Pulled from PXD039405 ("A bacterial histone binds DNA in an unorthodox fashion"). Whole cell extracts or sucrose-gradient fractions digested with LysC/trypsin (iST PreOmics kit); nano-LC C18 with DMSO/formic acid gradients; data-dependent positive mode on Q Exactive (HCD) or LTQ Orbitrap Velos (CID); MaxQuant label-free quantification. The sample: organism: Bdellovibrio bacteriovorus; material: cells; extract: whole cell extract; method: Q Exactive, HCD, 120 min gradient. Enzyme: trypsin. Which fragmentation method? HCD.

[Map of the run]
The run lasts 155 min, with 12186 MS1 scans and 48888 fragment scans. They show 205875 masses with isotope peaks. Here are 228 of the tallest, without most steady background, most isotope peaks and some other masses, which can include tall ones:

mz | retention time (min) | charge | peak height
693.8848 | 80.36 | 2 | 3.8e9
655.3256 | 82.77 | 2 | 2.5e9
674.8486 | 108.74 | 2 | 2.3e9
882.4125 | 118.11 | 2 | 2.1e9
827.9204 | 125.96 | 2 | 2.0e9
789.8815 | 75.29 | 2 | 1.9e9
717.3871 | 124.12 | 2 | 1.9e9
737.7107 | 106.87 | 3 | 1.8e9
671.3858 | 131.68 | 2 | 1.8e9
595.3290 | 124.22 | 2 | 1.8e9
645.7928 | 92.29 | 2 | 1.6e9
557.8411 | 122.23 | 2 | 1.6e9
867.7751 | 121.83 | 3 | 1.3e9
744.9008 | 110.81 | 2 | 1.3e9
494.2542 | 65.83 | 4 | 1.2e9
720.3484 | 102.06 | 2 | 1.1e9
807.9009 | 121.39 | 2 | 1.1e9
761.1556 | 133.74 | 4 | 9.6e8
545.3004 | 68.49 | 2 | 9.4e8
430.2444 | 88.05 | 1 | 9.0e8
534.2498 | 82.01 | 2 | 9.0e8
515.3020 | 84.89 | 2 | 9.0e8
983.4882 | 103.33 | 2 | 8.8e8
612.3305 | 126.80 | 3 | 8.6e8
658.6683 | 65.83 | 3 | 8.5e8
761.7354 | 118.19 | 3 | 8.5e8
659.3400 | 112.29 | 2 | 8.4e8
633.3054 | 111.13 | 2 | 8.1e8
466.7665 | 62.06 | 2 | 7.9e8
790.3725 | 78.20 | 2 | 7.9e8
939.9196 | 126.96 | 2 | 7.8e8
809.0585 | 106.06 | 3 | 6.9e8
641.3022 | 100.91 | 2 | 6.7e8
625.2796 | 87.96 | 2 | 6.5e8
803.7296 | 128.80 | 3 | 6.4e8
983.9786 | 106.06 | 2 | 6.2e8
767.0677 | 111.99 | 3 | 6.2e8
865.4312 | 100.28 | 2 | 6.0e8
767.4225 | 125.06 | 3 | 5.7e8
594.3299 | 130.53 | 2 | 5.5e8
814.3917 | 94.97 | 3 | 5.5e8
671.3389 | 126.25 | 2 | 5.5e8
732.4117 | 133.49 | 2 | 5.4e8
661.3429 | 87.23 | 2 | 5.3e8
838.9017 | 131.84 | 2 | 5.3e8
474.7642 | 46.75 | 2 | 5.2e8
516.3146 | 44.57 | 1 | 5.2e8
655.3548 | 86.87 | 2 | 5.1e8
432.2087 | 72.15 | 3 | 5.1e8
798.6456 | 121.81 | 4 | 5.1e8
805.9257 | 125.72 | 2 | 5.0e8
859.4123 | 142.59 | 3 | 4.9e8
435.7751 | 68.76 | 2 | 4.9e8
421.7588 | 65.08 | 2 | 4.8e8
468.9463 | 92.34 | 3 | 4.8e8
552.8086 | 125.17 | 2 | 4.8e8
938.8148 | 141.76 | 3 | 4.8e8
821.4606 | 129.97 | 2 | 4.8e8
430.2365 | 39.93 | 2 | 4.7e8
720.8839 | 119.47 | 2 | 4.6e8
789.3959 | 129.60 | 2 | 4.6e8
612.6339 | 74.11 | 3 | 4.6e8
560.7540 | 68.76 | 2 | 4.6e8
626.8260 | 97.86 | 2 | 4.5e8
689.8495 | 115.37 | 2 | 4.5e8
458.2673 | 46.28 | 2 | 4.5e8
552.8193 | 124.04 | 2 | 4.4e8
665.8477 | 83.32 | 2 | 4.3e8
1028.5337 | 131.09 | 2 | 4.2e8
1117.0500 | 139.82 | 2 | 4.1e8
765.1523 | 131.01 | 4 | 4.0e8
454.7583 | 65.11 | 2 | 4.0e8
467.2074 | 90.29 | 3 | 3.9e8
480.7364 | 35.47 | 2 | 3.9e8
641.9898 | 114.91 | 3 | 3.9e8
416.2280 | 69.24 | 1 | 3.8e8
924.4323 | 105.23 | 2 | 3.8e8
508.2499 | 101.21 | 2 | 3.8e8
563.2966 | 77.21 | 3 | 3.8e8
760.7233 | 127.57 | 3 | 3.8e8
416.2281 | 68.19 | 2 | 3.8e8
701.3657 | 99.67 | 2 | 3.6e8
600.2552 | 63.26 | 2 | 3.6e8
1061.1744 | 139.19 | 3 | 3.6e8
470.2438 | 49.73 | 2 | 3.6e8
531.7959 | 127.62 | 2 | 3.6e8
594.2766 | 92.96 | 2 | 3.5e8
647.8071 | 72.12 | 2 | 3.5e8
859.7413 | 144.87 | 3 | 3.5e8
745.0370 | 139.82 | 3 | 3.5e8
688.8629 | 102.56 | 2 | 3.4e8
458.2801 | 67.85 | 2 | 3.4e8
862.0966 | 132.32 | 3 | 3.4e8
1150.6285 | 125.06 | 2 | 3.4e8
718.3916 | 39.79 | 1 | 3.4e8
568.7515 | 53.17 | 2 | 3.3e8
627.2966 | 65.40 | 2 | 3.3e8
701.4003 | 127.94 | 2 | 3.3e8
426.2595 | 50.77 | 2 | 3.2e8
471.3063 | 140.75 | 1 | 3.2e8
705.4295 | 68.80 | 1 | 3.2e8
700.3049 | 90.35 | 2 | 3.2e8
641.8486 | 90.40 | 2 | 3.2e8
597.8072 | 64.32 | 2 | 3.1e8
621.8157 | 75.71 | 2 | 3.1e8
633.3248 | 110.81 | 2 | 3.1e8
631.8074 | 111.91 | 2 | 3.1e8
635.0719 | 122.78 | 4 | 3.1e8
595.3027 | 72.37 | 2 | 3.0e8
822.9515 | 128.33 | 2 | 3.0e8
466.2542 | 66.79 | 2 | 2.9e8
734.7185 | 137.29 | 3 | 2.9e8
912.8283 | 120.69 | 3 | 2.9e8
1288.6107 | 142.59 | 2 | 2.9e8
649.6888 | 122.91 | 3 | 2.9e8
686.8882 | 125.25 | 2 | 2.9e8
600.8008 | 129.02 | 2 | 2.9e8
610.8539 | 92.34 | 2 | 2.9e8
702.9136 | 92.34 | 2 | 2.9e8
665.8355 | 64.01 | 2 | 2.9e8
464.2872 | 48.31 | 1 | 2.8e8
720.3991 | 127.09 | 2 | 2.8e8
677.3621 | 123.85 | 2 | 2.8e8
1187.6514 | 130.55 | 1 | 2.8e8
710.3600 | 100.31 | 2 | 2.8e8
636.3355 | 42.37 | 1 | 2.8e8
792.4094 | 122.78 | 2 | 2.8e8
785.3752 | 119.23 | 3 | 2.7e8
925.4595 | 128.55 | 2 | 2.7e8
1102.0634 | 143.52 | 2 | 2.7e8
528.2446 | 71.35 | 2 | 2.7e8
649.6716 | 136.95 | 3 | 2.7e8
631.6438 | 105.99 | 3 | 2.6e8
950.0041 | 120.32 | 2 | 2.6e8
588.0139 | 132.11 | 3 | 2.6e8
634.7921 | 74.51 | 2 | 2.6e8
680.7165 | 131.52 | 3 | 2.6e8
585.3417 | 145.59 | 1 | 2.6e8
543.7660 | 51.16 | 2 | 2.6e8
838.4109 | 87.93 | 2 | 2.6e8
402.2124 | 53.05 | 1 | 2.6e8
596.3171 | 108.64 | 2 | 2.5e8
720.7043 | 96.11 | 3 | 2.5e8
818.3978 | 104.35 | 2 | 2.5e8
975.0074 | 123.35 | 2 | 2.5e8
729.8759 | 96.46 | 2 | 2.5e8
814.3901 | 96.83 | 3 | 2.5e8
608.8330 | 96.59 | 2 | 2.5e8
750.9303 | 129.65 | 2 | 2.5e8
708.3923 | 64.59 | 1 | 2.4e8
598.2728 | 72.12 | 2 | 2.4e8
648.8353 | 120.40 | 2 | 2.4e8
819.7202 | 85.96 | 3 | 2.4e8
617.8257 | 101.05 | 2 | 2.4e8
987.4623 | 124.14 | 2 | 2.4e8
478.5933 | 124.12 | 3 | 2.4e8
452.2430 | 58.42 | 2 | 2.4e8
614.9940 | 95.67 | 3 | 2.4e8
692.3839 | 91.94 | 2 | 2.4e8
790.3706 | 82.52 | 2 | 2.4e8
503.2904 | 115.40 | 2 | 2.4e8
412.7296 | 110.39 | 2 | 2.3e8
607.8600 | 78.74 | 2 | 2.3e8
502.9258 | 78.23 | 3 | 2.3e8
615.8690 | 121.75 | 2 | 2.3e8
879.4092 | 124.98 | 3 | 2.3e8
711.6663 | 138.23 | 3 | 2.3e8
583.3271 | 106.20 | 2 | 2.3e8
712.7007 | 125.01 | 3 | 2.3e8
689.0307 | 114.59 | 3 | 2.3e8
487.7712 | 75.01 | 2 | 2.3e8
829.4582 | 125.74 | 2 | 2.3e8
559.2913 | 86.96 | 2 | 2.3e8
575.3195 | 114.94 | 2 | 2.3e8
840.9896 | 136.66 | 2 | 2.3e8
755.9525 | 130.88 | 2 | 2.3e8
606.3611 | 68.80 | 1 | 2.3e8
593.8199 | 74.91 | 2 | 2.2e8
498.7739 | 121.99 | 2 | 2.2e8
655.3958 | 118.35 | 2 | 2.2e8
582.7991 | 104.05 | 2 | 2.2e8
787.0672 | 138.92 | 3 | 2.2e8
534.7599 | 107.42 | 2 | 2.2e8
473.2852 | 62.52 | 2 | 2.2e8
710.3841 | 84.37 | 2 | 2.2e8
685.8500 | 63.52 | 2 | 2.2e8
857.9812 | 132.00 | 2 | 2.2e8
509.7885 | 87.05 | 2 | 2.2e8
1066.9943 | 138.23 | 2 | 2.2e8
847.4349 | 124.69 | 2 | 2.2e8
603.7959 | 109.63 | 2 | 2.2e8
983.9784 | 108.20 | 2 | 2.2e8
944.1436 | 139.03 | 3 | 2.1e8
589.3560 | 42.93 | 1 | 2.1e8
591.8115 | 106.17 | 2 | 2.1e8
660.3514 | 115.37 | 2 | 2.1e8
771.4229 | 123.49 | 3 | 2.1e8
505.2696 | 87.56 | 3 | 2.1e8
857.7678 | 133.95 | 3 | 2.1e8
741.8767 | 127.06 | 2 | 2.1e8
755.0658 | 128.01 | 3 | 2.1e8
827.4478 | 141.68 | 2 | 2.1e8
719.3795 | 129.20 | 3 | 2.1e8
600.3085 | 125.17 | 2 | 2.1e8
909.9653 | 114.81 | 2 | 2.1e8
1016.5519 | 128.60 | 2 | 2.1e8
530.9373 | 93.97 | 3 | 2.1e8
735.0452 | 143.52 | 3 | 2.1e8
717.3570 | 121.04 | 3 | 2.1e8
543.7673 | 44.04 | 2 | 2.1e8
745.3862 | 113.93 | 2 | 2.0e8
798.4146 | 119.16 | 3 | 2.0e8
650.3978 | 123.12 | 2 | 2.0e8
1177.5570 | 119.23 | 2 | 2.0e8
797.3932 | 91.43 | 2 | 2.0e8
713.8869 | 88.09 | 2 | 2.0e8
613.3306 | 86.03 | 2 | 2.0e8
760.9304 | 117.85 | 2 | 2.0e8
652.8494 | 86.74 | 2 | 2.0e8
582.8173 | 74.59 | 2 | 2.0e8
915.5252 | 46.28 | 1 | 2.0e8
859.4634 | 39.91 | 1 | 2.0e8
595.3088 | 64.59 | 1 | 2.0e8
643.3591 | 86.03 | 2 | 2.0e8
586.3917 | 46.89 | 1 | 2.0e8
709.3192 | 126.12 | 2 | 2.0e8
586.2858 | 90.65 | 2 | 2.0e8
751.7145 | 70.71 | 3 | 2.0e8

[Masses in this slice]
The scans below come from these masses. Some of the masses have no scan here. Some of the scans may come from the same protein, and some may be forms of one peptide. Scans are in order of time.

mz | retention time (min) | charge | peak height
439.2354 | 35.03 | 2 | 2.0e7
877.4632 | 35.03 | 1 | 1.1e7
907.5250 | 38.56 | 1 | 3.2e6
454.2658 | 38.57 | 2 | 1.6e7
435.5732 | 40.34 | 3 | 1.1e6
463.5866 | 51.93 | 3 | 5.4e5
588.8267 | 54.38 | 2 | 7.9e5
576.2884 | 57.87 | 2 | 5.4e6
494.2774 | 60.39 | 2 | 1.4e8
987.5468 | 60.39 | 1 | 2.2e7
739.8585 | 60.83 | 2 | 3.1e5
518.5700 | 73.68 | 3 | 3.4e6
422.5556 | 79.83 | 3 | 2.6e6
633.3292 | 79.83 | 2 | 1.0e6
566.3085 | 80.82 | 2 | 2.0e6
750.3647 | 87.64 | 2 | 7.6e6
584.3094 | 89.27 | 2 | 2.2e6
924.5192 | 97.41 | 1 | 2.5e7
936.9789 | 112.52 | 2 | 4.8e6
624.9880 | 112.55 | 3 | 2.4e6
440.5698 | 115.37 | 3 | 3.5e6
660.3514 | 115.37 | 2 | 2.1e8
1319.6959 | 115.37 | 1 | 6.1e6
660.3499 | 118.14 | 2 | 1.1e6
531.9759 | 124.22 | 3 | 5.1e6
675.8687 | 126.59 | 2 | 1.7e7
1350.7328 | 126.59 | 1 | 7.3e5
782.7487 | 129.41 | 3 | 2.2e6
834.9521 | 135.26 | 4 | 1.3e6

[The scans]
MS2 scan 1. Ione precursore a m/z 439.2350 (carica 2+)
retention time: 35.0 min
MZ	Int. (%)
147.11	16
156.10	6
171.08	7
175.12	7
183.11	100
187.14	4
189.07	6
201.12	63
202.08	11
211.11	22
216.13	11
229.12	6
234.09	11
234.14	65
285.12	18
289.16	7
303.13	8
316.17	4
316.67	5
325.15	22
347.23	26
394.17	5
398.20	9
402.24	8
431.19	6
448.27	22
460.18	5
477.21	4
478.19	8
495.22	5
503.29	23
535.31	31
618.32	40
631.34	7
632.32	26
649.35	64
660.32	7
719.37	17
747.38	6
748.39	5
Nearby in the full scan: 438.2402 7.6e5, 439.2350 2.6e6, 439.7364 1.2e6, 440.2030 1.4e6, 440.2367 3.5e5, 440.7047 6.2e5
Best hit: EVNSTISK
P(correct): 99%
Could also be: -
Source protein: Putative actin-binding protein (Bd0697, Q6MPZ1)
Ion assignments: 147.11 y1, 234.14 y2, 347.23 y3, 448.27 y4, 535.31 y5, 649.35 y6, 229.12 b2, 216.13 y2-H2O, 631.34 y6-H2O, 632.32 y6-NH3, 316.17 y6-H2O^2, 316.67 y6-NH3^2, 211.11 b2-H2O, 325.15 b3-H2O, 201.12 a2, 202.08 int NS, 285.12 int NST-H2O, 303.13 int NST
Probably mixed in: C[Carbamidomethyl]TDTLNR (2+, m/z 440.20): 175.12 y1, 289.16 y2, 402.24 y3, 503.29 y4, 618.32 y5, 719.37 y6

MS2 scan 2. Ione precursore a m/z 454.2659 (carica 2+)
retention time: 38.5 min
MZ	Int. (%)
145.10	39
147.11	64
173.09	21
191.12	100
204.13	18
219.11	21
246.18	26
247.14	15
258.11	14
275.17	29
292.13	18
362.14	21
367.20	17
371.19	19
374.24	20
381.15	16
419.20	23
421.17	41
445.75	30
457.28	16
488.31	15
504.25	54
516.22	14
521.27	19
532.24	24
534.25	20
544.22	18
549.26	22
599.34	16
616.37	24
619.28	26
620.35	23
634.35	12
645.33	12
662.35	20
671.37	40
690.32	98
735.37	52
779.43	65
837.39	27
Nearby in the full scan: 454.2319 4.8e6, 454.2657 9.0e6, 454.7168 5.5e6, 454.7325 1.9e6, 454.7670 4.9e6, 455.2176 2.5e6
Best hit: KYQEIVK
P(correct): 99%
Could also be: -
Source protein: Putative actin-binding protein (Bd0697, Q6MPZ1)
Ion assignments: 147.11 y1, 246.18 y2, 488.31 y4, 616.37 y5, 779.43 y6, 549.26 b4, 662.35 b5, 599.34 y5-NH3, 532.24 b4-NH3, 645.33 b5-NH3, 634.35 a5, 445.75 precursor-NH3^2, 371.19 int QEI, 421.17 int YQE, 534.25 int YQEI
Probably mixed in: ATDVM[Oxidation]VAGK (2+, m/z 454.23): 173.09 b2, 204.13 y2, 275.17 y3, 374.24 y4, 521.27 y5, 735.37 y7

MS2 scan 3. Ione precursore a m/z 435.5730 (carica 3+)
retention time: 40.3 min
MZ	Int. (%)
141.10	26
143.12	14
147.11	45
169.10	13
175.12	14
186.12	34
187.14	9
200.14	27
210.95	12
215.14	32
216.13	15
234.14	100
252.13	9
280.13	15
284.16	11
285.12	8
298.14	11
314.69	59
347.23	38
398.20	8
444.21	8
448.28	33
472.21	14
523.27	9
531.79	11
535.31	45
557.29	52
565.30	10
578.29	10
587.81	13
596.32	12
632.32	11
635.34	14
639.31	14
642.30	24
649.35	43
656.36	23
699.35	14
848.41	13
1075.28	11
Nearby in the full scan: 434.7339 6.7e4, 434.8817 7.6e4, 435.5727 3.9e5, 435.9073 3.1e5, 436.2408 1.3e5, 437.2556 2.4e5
Relative to scan 1, the neutral mass is about 427.24 Da heavier. Shared peaks include scan 1's y1, y2, y3, y4, y5 and y6. Moved by the same mass: that scan's b2 to 656.36 (b5 here).
Best hit: LEK[Carbamidomethyl]EVNSTISK
P(correct): 70%
Could also be: -
Source protein: Putative actin-binding protein (Bd0697, Q6MPZ1), if the peptide is right
Ion assignments: 147.11 y1, 234.14 y2, 347.23 y3, 448.28 y4, 535.31 y5, 649.35 y6, 531.79 y9^2, 596.32 y10^2, 557.29 b4, 656.36 b5, 216.13 y2-H2O, 632.32 y6-NH3, 523.27 y9-NH3^2, 587.81 y10-NH3^2, 215.14 a2, 444.21 int EK[Carbamidomethyl]E

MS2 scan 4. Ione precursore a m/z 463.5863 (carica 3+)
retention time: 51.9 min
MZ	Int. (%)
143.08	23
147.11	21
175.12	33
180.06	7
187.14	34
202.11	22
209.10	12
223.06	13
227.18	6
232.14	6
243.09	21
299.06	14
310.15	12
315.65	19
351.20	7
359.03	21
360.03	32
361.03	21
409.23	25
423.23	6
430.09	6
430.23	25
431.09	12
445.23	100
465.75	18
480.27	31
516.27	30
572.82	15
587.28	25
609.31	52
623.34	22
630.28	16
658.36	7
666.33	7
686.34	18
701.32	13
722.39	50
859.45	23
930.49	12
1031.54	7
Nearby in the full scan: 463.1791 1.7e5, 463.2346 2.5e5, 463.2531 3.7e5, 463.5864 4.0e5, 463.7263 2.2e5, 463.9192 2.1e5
Best hit: AATLTAHIEAPHR isolated at M+1
P(correct): 99%
Could also be: -
Source protein: Thiol:disulfide interchange protein (dsbD, Q6MIB0)
Ion assignments: 175.12 y1, 409.23 y3, 480.27 y4, 609.31 y5, 722.39 y6, 859.45 y7, 430.23 y7^2, 930.49 y8, 465.75 y8^2, 1031.54 y9, 516.27 y9^2, 572.82 y10^2, 623.34 y11^2, 143.08 b2, 209.10 int AH, 310.15 int TAH, 423.23 int LTAH

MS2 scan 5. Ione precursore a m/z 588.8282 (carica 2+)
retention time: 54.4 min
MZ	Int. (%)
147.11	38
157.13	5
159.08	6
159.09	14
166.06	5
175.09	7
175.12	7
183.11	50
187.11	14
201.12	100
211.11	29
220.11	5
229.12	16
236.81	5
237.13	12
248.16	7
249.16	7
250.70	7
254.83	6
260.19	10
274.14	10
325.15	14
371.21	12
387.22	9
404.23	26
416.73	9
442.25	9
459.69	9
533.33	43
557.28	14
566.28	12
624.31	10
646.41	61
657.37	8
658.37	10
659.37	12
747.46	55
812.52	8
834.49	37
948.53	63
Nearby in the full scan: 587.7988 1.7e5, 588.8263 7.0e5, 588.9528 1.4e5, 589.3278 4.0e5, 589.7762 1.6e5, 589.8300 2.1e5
Relative to scan 1, this peptide measures about 299.19 Da heavier. Shared peaks include scan 1's b2 and y1. Moved by the same mass: scan 1's y2 to 533.33 (y4 here), y3 to 646.41 (y5 here), y4 to 747.46 (y6 here), y5 to 834.49 (y7 here), y6 to 948.53 (y8 here).
Best hit: EVNSTISK[Carboxymethyl]IK
P(correct): 70%
Could also be: -
Source protein: Putative actin-binding protein (Bd0697, Q6MPZ1), if the peptide is right
Ion assignments: 147.11 y1, 260.19 y2, 533.33 y4, 646.41 y5, 747.46 y6, 834.49 y7, 948.53 y8, 229.12 b2, 211.11 b2-H2O, 325.15 b3-H2O, 201.12 a2, 274.14 int SK[Carboxymethyl], 387.22 int ISK[Carboxymethyl]

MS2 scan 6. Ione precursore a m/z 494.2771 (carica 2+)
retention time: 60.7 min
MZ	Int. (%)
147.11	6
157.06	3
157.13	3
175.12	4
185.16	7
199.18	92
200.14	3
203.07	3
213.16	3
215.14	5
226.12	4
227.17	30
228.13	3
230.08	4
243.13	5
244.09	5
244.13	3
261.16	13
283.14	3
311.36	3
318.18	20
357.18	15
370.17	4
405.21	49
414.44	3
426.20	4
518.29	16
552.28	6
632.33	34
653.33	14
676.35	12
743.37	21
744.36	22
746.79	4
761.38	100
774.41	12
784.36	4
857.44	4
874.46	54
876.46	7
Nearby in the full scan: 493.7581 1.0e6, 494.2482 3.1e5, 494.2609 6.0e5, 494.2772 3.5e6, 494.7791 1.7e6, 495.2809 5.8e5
Best hit: ILENLSGNK
P(correct): 99%
Could also be: -
Source protein: Putative actin-binding protein (Bd0697, Q6MPZ1)
Ion assignments: 147.11 y1, 261.16 y2, 318.18 y3, 405.21 y4, 518.29 y5, 632.33 y6, 761.38 y7, 874.46 y8, 227.17 b2, 244.13 y2-NH3, 743.37 y7-H2O, 744.36 y7-NH3, 857.44 y8-NH3, 199.18 a2, 200.14 int NL-CO, 215.14 int LE-CO, 228.13 int NL, 243.13 int LE, 244.09 int EN, 357.18 int LEN

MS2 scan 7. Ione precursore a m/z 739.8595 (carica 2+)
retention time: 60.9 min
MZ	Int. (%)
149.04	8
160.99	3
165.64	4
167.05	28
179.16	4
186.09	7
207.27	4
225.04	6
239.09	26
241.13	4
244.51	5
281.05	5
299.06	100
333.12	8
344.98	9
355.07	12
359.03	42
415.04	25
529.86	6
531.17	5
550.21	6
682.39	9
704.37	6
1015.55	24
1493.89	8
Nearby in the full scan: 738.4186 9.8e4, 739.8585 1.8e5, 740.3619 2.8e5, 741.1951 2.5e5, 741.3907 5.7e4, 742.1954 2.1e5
Best hit: GQM[Oxidation]MGGASINQIQK
P(correct): 55%
Could also be: -
Source protein: Thiol:disulfide interchange protein (dsbD, Q6MIB0), if the peptide is right
Ion assignments: 1015.55 y10, 186.09 b2, 333.12 b3

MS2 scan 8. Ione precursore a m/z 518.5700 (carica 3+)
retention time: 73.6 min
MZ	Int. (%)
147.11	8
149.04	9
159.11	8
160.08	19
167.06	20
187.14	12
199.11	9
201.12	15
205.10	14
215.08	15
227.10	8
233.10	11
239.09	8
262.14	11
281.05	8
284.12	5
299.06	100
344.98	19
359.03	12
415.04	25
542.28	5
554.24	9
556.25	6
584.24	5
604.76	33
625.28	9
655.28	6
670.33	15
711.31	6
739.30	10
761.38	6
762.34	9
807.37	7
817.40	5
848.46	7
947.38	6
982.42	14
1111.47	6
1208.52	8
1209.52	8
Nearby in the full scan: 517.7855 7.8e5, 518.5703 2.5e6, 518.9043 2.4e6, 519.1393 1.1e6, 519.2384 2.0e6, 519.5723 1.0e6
Best hit: MTLPEGYHAYEDK
P(correct): 99%
Could also be: -
Source protein: Thiol:disulfide interchange protein (dsbD, Q6MIB0)
Ion assignments: 147.11 y1, 262.14 y2, 554.24 y4, 625.28 y5, 762.34 y6, 982.42 y8, 1111.47 y9, 1208.52 y10, 604.76 y10^2, 233.10 b2, 215.08 b2-H2O, 205.10 a2, 284.12 int PEG, 584.24 int PEGYH, 655.28 int PEGYHA, 1209.52 y10 isotope

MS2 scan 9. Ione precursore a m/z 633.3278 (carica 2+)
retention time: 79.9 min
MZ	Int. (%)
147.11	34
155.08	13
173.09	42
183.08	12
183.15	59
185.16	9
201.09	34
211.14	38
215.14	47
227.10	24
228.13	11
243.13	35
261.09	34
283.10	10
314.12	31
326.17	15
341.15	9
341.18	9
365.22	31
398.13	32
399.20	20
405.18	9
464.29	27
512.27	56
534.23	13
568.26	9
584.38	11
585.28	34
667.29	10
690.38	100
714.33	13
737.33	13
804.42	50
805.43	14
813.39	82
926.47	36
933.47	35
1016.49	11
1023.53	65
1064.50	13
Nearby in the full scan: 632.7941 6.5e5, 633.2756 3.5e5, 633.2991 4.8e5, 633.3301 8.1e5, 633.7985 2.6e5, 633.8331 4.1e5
Best hit: IEPIVEWHDK
P(correct): 99%
Could also be: -
Source protein: Thiol:disulfide interchange protein (dsbD, Q6MIB0)
Ion assignments: 147.11 y1, 399.20 y3, 585.28 y4, 714.33 y5, 813.39 y6, 926.47 y7, 1023.53 y8, 512.27 y8^2, 243.13 b2, 568.26 y4-NH3, 215.14 a2
Probably mixed in: EAMENPEVFAK (2+, m/z 632.80): 201.09 b2, 365.22 y3, 464.29 y4, 690.38 y6, 933.47 y8, 1064.50 y9

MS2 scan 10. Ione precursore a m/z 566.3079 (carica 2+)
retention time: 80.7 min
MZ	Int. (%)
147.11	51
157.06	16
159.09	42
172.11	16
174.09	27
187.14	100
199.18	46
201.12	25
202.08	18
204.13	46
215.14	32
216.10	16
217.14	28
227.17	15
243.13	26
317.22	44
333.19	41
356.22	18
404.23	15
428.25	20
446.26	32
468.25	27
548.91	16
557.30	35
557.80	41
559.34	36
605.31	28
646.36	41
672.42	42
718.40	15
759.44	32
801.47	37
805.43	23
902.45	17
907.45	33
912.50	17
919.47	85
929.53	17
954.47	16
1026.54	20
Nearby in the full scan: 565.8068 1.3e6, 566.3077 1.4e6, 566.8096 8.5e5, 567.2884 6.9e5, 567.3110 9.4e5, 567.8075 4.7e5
Best hit: NSQELIELGK isolated at M+1
P(correct): 90%
Could also be: EDKIELAWK (prob. 5%)
More than one sequence is compatible with the scan.
Source protein: Maltose/maltodextrin transport permease homologue (malF, Q6MNM0)
Ion assignments for the first candidate: 147.11 y1, 204.13 y2, 317.22 y3, 446.26 y4, 559.34 y5, 672.42 y6, 801.47 y7, 929.53 y8, 202.08 b2, 428.25 y4-H2O, 912.50 y8-NH3, 174.09 a2, 356.22 int ELI

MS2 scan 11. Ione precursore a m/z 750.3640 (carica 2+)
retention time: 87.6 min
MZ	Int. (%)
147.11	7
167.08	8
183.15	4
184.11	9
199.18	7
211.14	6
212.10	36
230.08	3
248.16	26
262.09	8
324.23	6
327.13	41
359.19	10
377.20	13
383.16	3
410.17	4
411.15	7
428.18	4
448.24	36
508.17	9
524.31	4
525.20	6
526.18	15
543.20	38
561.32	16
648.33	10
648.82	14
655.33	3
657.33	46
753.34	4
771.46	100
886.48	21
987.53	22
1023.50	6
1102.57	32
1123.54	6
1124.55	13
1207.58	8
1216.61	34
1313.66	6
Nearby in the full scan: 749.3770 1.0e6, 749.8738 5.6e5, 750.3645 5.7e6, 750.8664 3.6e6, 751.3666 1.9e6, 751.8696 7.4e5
Best hit: ADPNDTDPLLAETK
P(correct): 99%
Could also be: -
Source protein: Thiol:disulfide interchange protein (dsbD, Q6MIB0)
Ion assignments: 147.11 y1, 248.16 y2, 377.20 y3, 448.24 y4, 561.32 y5, 771.46 y7, 886.48 y8, 987.53 y9, 1102.57 y10, 1216.61 y11, 1313.66 y12, 657.33 y12^2, 1123.54 b11, 359.19 y3-H2O, 648.33 y12-H2O^2, 648.82 y12-NH3^2, 183.15 int PL-CO, 184.11 int PN-CO, 211.14 int PL, 212.10 int PN, 230.08 int ND, 324.23 int PLL, 327.13 int DPN, 428.18 int PNDT, 543.20 int PNDTD

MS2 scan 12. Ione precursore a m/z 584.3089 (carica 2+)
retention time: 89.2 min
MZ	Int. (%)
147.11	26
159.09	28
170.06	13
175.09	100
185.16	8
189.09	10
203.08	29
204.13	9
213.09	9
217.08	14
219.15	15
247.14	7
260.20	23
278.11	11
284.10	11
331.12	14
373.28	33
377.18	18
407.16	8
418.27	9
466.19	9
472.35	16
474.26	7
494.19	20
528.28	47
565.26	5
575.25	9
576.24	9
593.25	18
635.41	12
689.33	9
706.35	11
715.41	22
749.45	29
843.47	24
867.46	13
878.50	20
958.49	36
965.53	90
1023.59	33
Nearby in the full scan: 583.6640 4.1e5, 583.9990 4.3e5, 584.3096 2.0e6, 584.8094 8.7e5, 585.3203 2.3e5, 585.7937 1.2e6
Best hit: AMSENYVLLK
P(correct): 99%
Could also be: -
Source protein: Thiol:disulfide interchange protein (dsbD, Q6MIB0)
Ion assignments: 147.11 y1, 260.20 y2, 373.28 y3, 472.35 y4, 635.41 y5, 749.45 y6, 878.50 y7, 965.53 y8, 203.08 b2, 474.26 y8-H2O^2, 175.09 a2, 189.09 int SE-CO, 217.08 int SE, 278.11 int NY, 331.12 int SEN, 377.18 int NYV, 407.16 int ENY, 494.19 int SENY

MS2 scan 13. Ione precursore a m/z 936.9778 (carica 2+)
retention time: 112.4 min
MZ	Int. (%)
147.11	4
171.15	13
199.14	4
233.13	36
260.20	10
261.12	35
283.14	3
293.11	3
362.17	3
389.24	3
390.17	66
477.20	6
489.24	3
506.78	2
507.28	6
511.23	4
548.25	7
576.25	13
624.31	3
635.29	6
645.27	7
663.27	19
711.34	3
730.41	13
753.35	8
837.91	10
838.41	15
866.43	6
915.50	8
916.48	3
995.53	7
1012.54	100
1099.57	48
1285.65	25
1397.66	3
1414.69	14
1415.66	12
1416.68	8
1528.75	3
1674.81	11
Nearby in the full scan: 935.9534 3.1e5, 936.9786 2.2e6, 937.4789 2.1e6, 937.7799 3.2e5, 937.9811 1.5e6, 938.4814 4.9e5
Best hit: VVPYEWSPGQGGNIEIK
P(correct): 99%
Could also be: -
Source protein: Thiol:disulfide interchange protein (dsbD, Q6MIB0)
Ion assignments: 147.11 y1, 260.20 y2, 389.24 y3, 730.41 y7, 915.50 y9, 1012.54 y10, 506.78 y10^2, 1099.57 y11, 1285.65 y12, 1414.69 y13, 1674.81 y15, 837.91 y15^2, 199.14 b2, 995.53 y10-NH3, 1397.66 y13-NH3, 171.15 a2, 233.13 int PY-CO, 261.12 int PY, 283.14 int PGQ, 293.11 int YE, 390.17 int PYE, 489.24 int VPYE, 576.25 int PYEW, 663.27 int PYEWS, 838.41 y15^2 isotope

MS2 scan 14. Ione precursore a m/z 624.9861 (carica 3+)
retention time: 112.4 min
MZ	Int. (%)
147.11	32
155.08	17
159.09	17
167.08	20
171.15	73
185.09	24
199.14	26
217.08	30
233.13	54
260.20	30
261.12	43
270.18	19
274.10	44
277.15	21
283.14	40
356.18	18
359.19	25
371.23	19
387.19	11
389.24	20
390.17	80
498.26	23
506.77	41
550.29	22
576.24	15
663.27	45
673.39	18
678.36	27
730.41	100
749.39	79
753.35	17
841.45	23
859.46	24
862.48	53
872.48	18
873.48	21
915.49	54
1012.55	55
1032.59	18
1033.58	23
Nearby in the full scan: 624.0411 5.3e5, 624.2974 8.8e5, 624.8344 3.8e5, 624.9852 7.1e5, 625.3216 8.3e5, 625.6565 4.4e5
The same neutral mass as scan 13, at another charge and at about the same time. Shared peaks include that scan's b2, y1, y2, y3, y7, y9, y10 and y10^2.
Best hit: VVPYEWSPGQGGNIEIK
P(correct): 99%
Could also be: -
Source protein: Thiol:disulfide interchange protein (dsbD, Q6MIB0)
Ion assignments: 147.11 y1, 260.20 y2, 389.24 y3, 673.39 y6, 730.41 y7, 915.49 y9, 1012.55 y10, 506.77 y10^2, 550.29 y11^2, 199.14 b2, 371.23 y3-H2O, 841.45 y8-NH3, 498.26 y10-NH3^2, 171.15 a2, 155.08 int PG, 167.08 int SP-H2O, 185.09 int SP, 233.13 int PY-CO, 261.12 int PY, 283.14 int PGQ, 390.17 int PYE, 576.24 int PYEW, 663.27 int PYEWS, 159.09 imm. W

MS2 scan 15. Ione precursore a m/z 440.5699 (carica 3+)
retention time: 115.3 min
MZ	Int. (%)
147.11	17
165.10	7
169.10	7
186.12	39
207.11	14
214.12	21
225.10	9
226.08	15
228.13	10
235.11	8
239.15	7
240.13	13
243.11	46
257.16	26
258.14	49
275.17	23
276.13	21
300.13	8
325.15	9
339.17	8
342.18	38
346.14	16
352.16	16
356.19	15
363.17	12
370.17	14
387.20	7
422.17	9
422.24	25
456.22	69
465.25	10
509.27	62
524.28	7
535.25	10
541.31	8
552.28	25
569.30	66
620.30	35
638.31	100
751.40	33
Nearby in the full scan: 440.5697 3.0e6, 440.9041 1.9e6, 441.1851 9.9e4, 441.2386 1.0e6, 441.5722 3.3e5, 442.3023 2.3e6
Best hit: NVQNLLESFQK
P(correct): 99%
Could also be: -
Source protein: Putative actin-binding protein (Bd0697, Q6MPZ1)
Ion assignments: 147.11 y1, 275.17 y2, 422.24 y3, 509.27 y4, 638.31 y5, 751.40 y6, 214.12 b2, 342.18 b3, 456.22 b4, 569.30 b5, 257.16 y2-H2O, 258.14 y2-NH3, 620.30 y5-H2O, 325.15 b3-NH3, 552.28 b5-NH3, 186.12 a2, 541.31 a5, 207.11 int SF-CO, 228.13 int VQ, 235.11 int SF, 243.11 int QN, 276.13 int FQ, 356.19 int QNL, 363.17 int SFQ

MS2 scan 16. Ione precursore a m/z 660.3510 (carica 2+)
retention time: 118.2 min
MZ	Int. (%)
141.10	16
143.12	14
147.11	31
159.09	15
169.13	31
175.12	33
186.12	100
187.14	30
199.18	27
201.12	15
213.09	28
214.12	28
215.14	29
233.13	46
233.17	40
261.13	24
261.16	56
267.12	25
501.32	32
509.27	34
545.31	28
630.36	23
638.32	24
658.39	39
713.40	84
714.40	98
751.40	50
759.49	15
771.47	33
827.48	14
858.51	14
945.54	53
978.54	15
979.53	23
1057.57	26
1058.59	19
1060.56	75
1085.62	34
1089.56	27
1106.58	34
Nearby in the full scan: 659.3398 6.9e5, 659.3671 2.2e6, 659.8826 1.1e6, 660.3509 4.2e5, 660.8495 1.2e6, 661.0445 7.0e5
The same neutral mass as scan 15, at another charge, but 3 min later. Shared peaks include scan 15's b2, y1, y4, y5 and y6.
Best hit: NVQNLLESFQK
P(correct): 99%
Could also be: -
Source protein: Putative actin-binding protein (Bd0697, Q6MPZ1)
Ion assignments: 147.11 y1, 509.27 y4, 638.32 y5, 751.40 y6, 978.54 y8, 1106.58 y9, 214.12 b2, 1089.56 y9-NH3, 186.12 a2

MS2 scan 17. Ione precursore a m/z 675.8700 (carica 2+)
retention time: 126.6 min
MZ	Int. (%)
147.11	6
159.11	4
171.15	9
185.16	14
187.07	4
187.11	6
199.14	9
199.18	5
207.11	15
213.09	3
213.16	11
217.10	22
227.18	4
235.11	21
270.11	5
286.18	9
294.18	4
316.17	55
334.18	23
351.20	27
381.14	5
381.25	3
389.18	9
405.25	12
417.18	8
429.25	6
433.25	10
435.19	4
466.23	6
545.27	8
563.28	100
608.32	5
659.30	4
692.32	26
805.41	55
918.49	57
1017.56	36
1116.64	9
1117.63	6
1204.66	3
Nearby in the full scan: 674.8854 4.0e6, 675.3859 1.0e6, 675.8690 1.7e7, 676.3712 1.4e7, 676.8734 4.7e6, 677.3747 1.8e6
Best hit: FSVVILEPDGFK
P(correct): 99%
Could also be: -
Source protein: Thiol:disulfide interchange protein (dsbD, Q6MIB0)
Ion assignments: 147.11 y1, 294.18 y2, 351.20 y3, 466.23 y4, 563.28 y5, 692.32 y6, 805.41 y7, 918.49 y8, 1017.56 y9, 235.11 b2, 334.18 b3, 433.25 b4, 545.27 y5-H2O, 217.10 b2-H2O, 316.17 b3-H2O, 207.11 a2, 405.25 a4, 159.11 int SV-CO, 171.15 int VV-CO, 185.16 int VI-CO, 187.11 int SV, 199.14 int VV, 199.18 int IL-CO, 213.09 int PD, 213.16 int VI, 227.18 int IL, 270.11 int PDG, 286.18 int SVV, 417.18 int PDGF

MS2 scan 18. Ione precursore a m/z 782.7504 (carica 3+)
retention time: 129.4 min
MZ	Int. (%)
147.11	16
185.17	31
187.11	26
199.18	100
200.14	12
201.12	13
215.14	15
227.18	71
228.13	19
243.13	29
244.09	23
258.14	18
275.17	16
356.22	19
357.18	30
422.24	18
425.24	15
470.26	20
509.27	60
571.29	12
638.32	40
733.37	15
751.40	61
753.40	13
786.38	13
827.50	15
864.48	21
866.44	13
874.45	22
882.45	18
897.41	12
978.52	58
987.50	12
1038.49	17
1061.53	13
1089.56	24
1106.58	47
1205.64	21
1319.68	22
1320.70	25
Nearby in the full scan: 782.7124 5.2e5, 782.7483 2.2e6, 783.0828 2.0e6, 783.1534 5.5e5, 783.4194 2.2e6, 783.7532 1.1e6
Against scan 15, this peptide measures about 1026.54 Da heavier. Shared peaks include that scan's y1, y2, y3, y4, y5 and y6.
Best hit: ILENLSGNK[Carboxymethyl]NVQNLLESFQK
P(correct): 75%
Could also be: -
Source protein: Putative actin-binding protein (Bd0697, Q6MPZ1), if the peptide is right
Ion assignments: 147.11 y1, 275.17 y2, 422.24 y3, 509.27 y4, 638.32 y5, 751.40 y6, 864.48 y7, 978.52 y8, 1106.58 y9, 1205.64 y10, 1319.68 y11, 753.40 y12^2, 882.45 y15^2, 227.18 b2, 356.22 b3, 470.26 b4, 571.29 b10^2, 258.14 y2-NH3, 1089.56 y9-NH3, 987.50 y17-NH3^2, 733.37 b13-NH3^2, 199.18 a2, 200.14 int NL-CO, 201.12 int LS, 215.14 int LE-CO, 228.13 int NL, 243.13 int LE, 244.09 int EN, 357.18 int LEN, 1320.70 y11 isotope

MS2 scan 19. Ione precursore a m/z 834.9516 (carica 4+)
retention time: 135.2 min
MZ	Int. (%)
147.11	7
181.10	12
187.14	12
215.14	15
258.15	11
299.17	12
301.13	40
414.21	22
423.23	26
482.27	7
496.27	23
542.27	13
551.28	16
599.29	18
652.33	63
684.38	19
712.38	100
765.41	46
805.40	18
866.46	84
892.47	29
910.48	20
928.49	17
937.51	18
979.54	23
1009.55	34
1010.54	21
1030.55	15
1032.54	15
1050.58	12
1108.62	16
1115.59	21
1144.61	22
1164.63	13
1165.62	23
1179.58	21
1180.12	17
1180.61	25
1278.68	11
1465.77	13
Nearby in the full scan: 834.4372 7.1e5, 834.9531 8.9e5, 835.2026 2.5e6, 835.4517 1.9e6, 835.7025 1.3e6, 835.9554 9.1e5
Best hit: YHIQGLPTVVFINPHGVWIDALTLTQFEK
P(correct): 99%
Could also be: -
Source protein: Thiol:disulfide interchange protein (dsbD, Q6MIB0)
Ion assignments: 147.11 y1, 423.23 y3, 551.28 y4, 652.33 y5, 765.41 y6, 866.46 y7, 979.54 y8, 1050.58 y9, 1165.62 y10, 1278.68 y11, 1164.63 y20^2, 301.13 b2, 414.21 b3, 542.27 b4, 599.29 b5, 712.38 b6, 910.48 b8, 1009.55 b9, 1108.62 b10, 258.15 y2-H2O, 1032.54 y18-H2O^2, 892.47 b8-H2O, 496.27 b9-H2O^2, 1465.77 b13-NH3, 928.49 b17-NH3^2, 684.38 a6, 187.14 int LT-CO, 215.14 int LT, 299.17 int IQG

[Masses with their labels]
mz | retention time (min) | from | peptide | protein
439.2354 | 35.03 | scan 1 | EVNSTISK | Putative actin-binding protein (Q6MPZ1)
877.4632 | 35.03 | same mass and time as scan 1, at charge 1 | EVNSTISK | Putative actin-binding protein (Q6MPZ1)
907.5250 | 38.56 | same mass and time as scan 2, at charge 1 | KYQEIVK | Putative actin-binding protein (Q6MPZ1)
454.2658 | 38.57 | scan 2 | KYQEIVK | Putative actin-binding protein (Q6MPZ1)
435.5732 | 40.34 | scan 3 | LEK[Carbamidomethyl]EVNSTISK (uncertain) | Putative actin-binding protein (Q6MPZ1), if the peptide is right
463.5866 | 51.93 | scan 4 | AATLTAHIEAPHR isolated at M+1 | dsbD
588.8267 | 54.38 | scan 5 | EVNSTISK[Carboxymethyl]IK (uncertain) | Putative actin-binding protein (Q6MPZ1), if the peptide is right
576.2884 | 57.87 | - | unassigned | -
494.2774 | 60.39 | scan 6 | ILENLSGNK | Putative actin-binding protein (Q6MPZ1)
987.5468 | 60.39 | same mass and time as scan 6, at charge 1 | ILENLSGNK | Putative actin-binding protein (Q6MPZ1)
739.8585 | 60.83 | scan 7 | GQM[Oxidation]MGGASINQIQK (uncertain) | dsbD, if the peptide is right
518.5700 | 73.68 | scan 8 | MTLPEGYHAYEDK | dsbD
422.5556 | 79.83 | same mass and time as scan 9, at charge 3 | IEPIVEWHDK | dsbD
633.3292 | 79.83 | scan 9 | IEPIVEWHDK | dsbD
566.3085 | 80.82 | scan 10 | NSQELIELGK isolated at M+1 | malF
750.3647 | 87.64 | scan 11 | ADPNDTDPLLAETK | dsbD
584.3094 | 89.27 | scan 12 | AMSENYVLLK | dsbD
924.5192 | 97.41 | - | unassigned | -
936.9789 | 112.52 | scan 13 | VVPYEWSPGQGGNIEIK | dsbD
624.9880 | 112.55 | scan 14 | VVPYEWSPGQGGNIEIK | dsbD
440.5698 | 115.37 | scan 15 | NVQNLLESFQK | Putative actin-binding protein (Q6MPZ1)
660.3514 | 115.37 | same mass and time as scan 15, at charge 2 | NVQNLLESFQK | Putative actin-binding protein (Q6MPZ1)
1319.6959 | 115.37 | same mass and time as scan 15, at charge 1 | NVQNLLESFQK | Putative actin-binding protein (Q6MPZ1)
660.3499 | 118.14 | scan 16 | NVQNLLESFQK | Putative actin-binding protein (Q6MPZ1)
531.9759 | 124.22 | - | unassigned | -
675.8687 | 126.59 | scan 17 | FSVVILEPDGFK | dsbD
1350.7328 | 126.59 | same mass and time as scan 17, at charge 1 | FSVVILEPDGFK | dsbD
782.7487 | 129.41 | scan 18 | ILENLSGNK[Carboxymethyl]NVQNLLESFQK (uncertain) | Putative actin-binding protein (Q6MPZ1), if the peptide is right
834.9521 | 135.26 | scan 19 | YHIQGLPTVVFINPHGVWIDALTLTQFEK | dsbD

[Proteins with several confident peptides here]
- Scans 1, 2, 6, 15 and 16: 4 peptides of Putative actin-binding protein (Bd0697, Q6MPZ1). These scans cover residues 22-41, 71-77 and 89-96 of its 170 residues. Scans 3, 5 and 18 may belong here too.
- Scans 4, 8, 9, 11, 12, 13, 14, 17 and 19: 8 peptides of Thiol:disulfide interchange protein (dsbD, Q6MIB0). These scans cover residues 77-132, 138-147, 159-171, 586-595 and 612-640 of its 653 residues. Scan 7 may belong here too.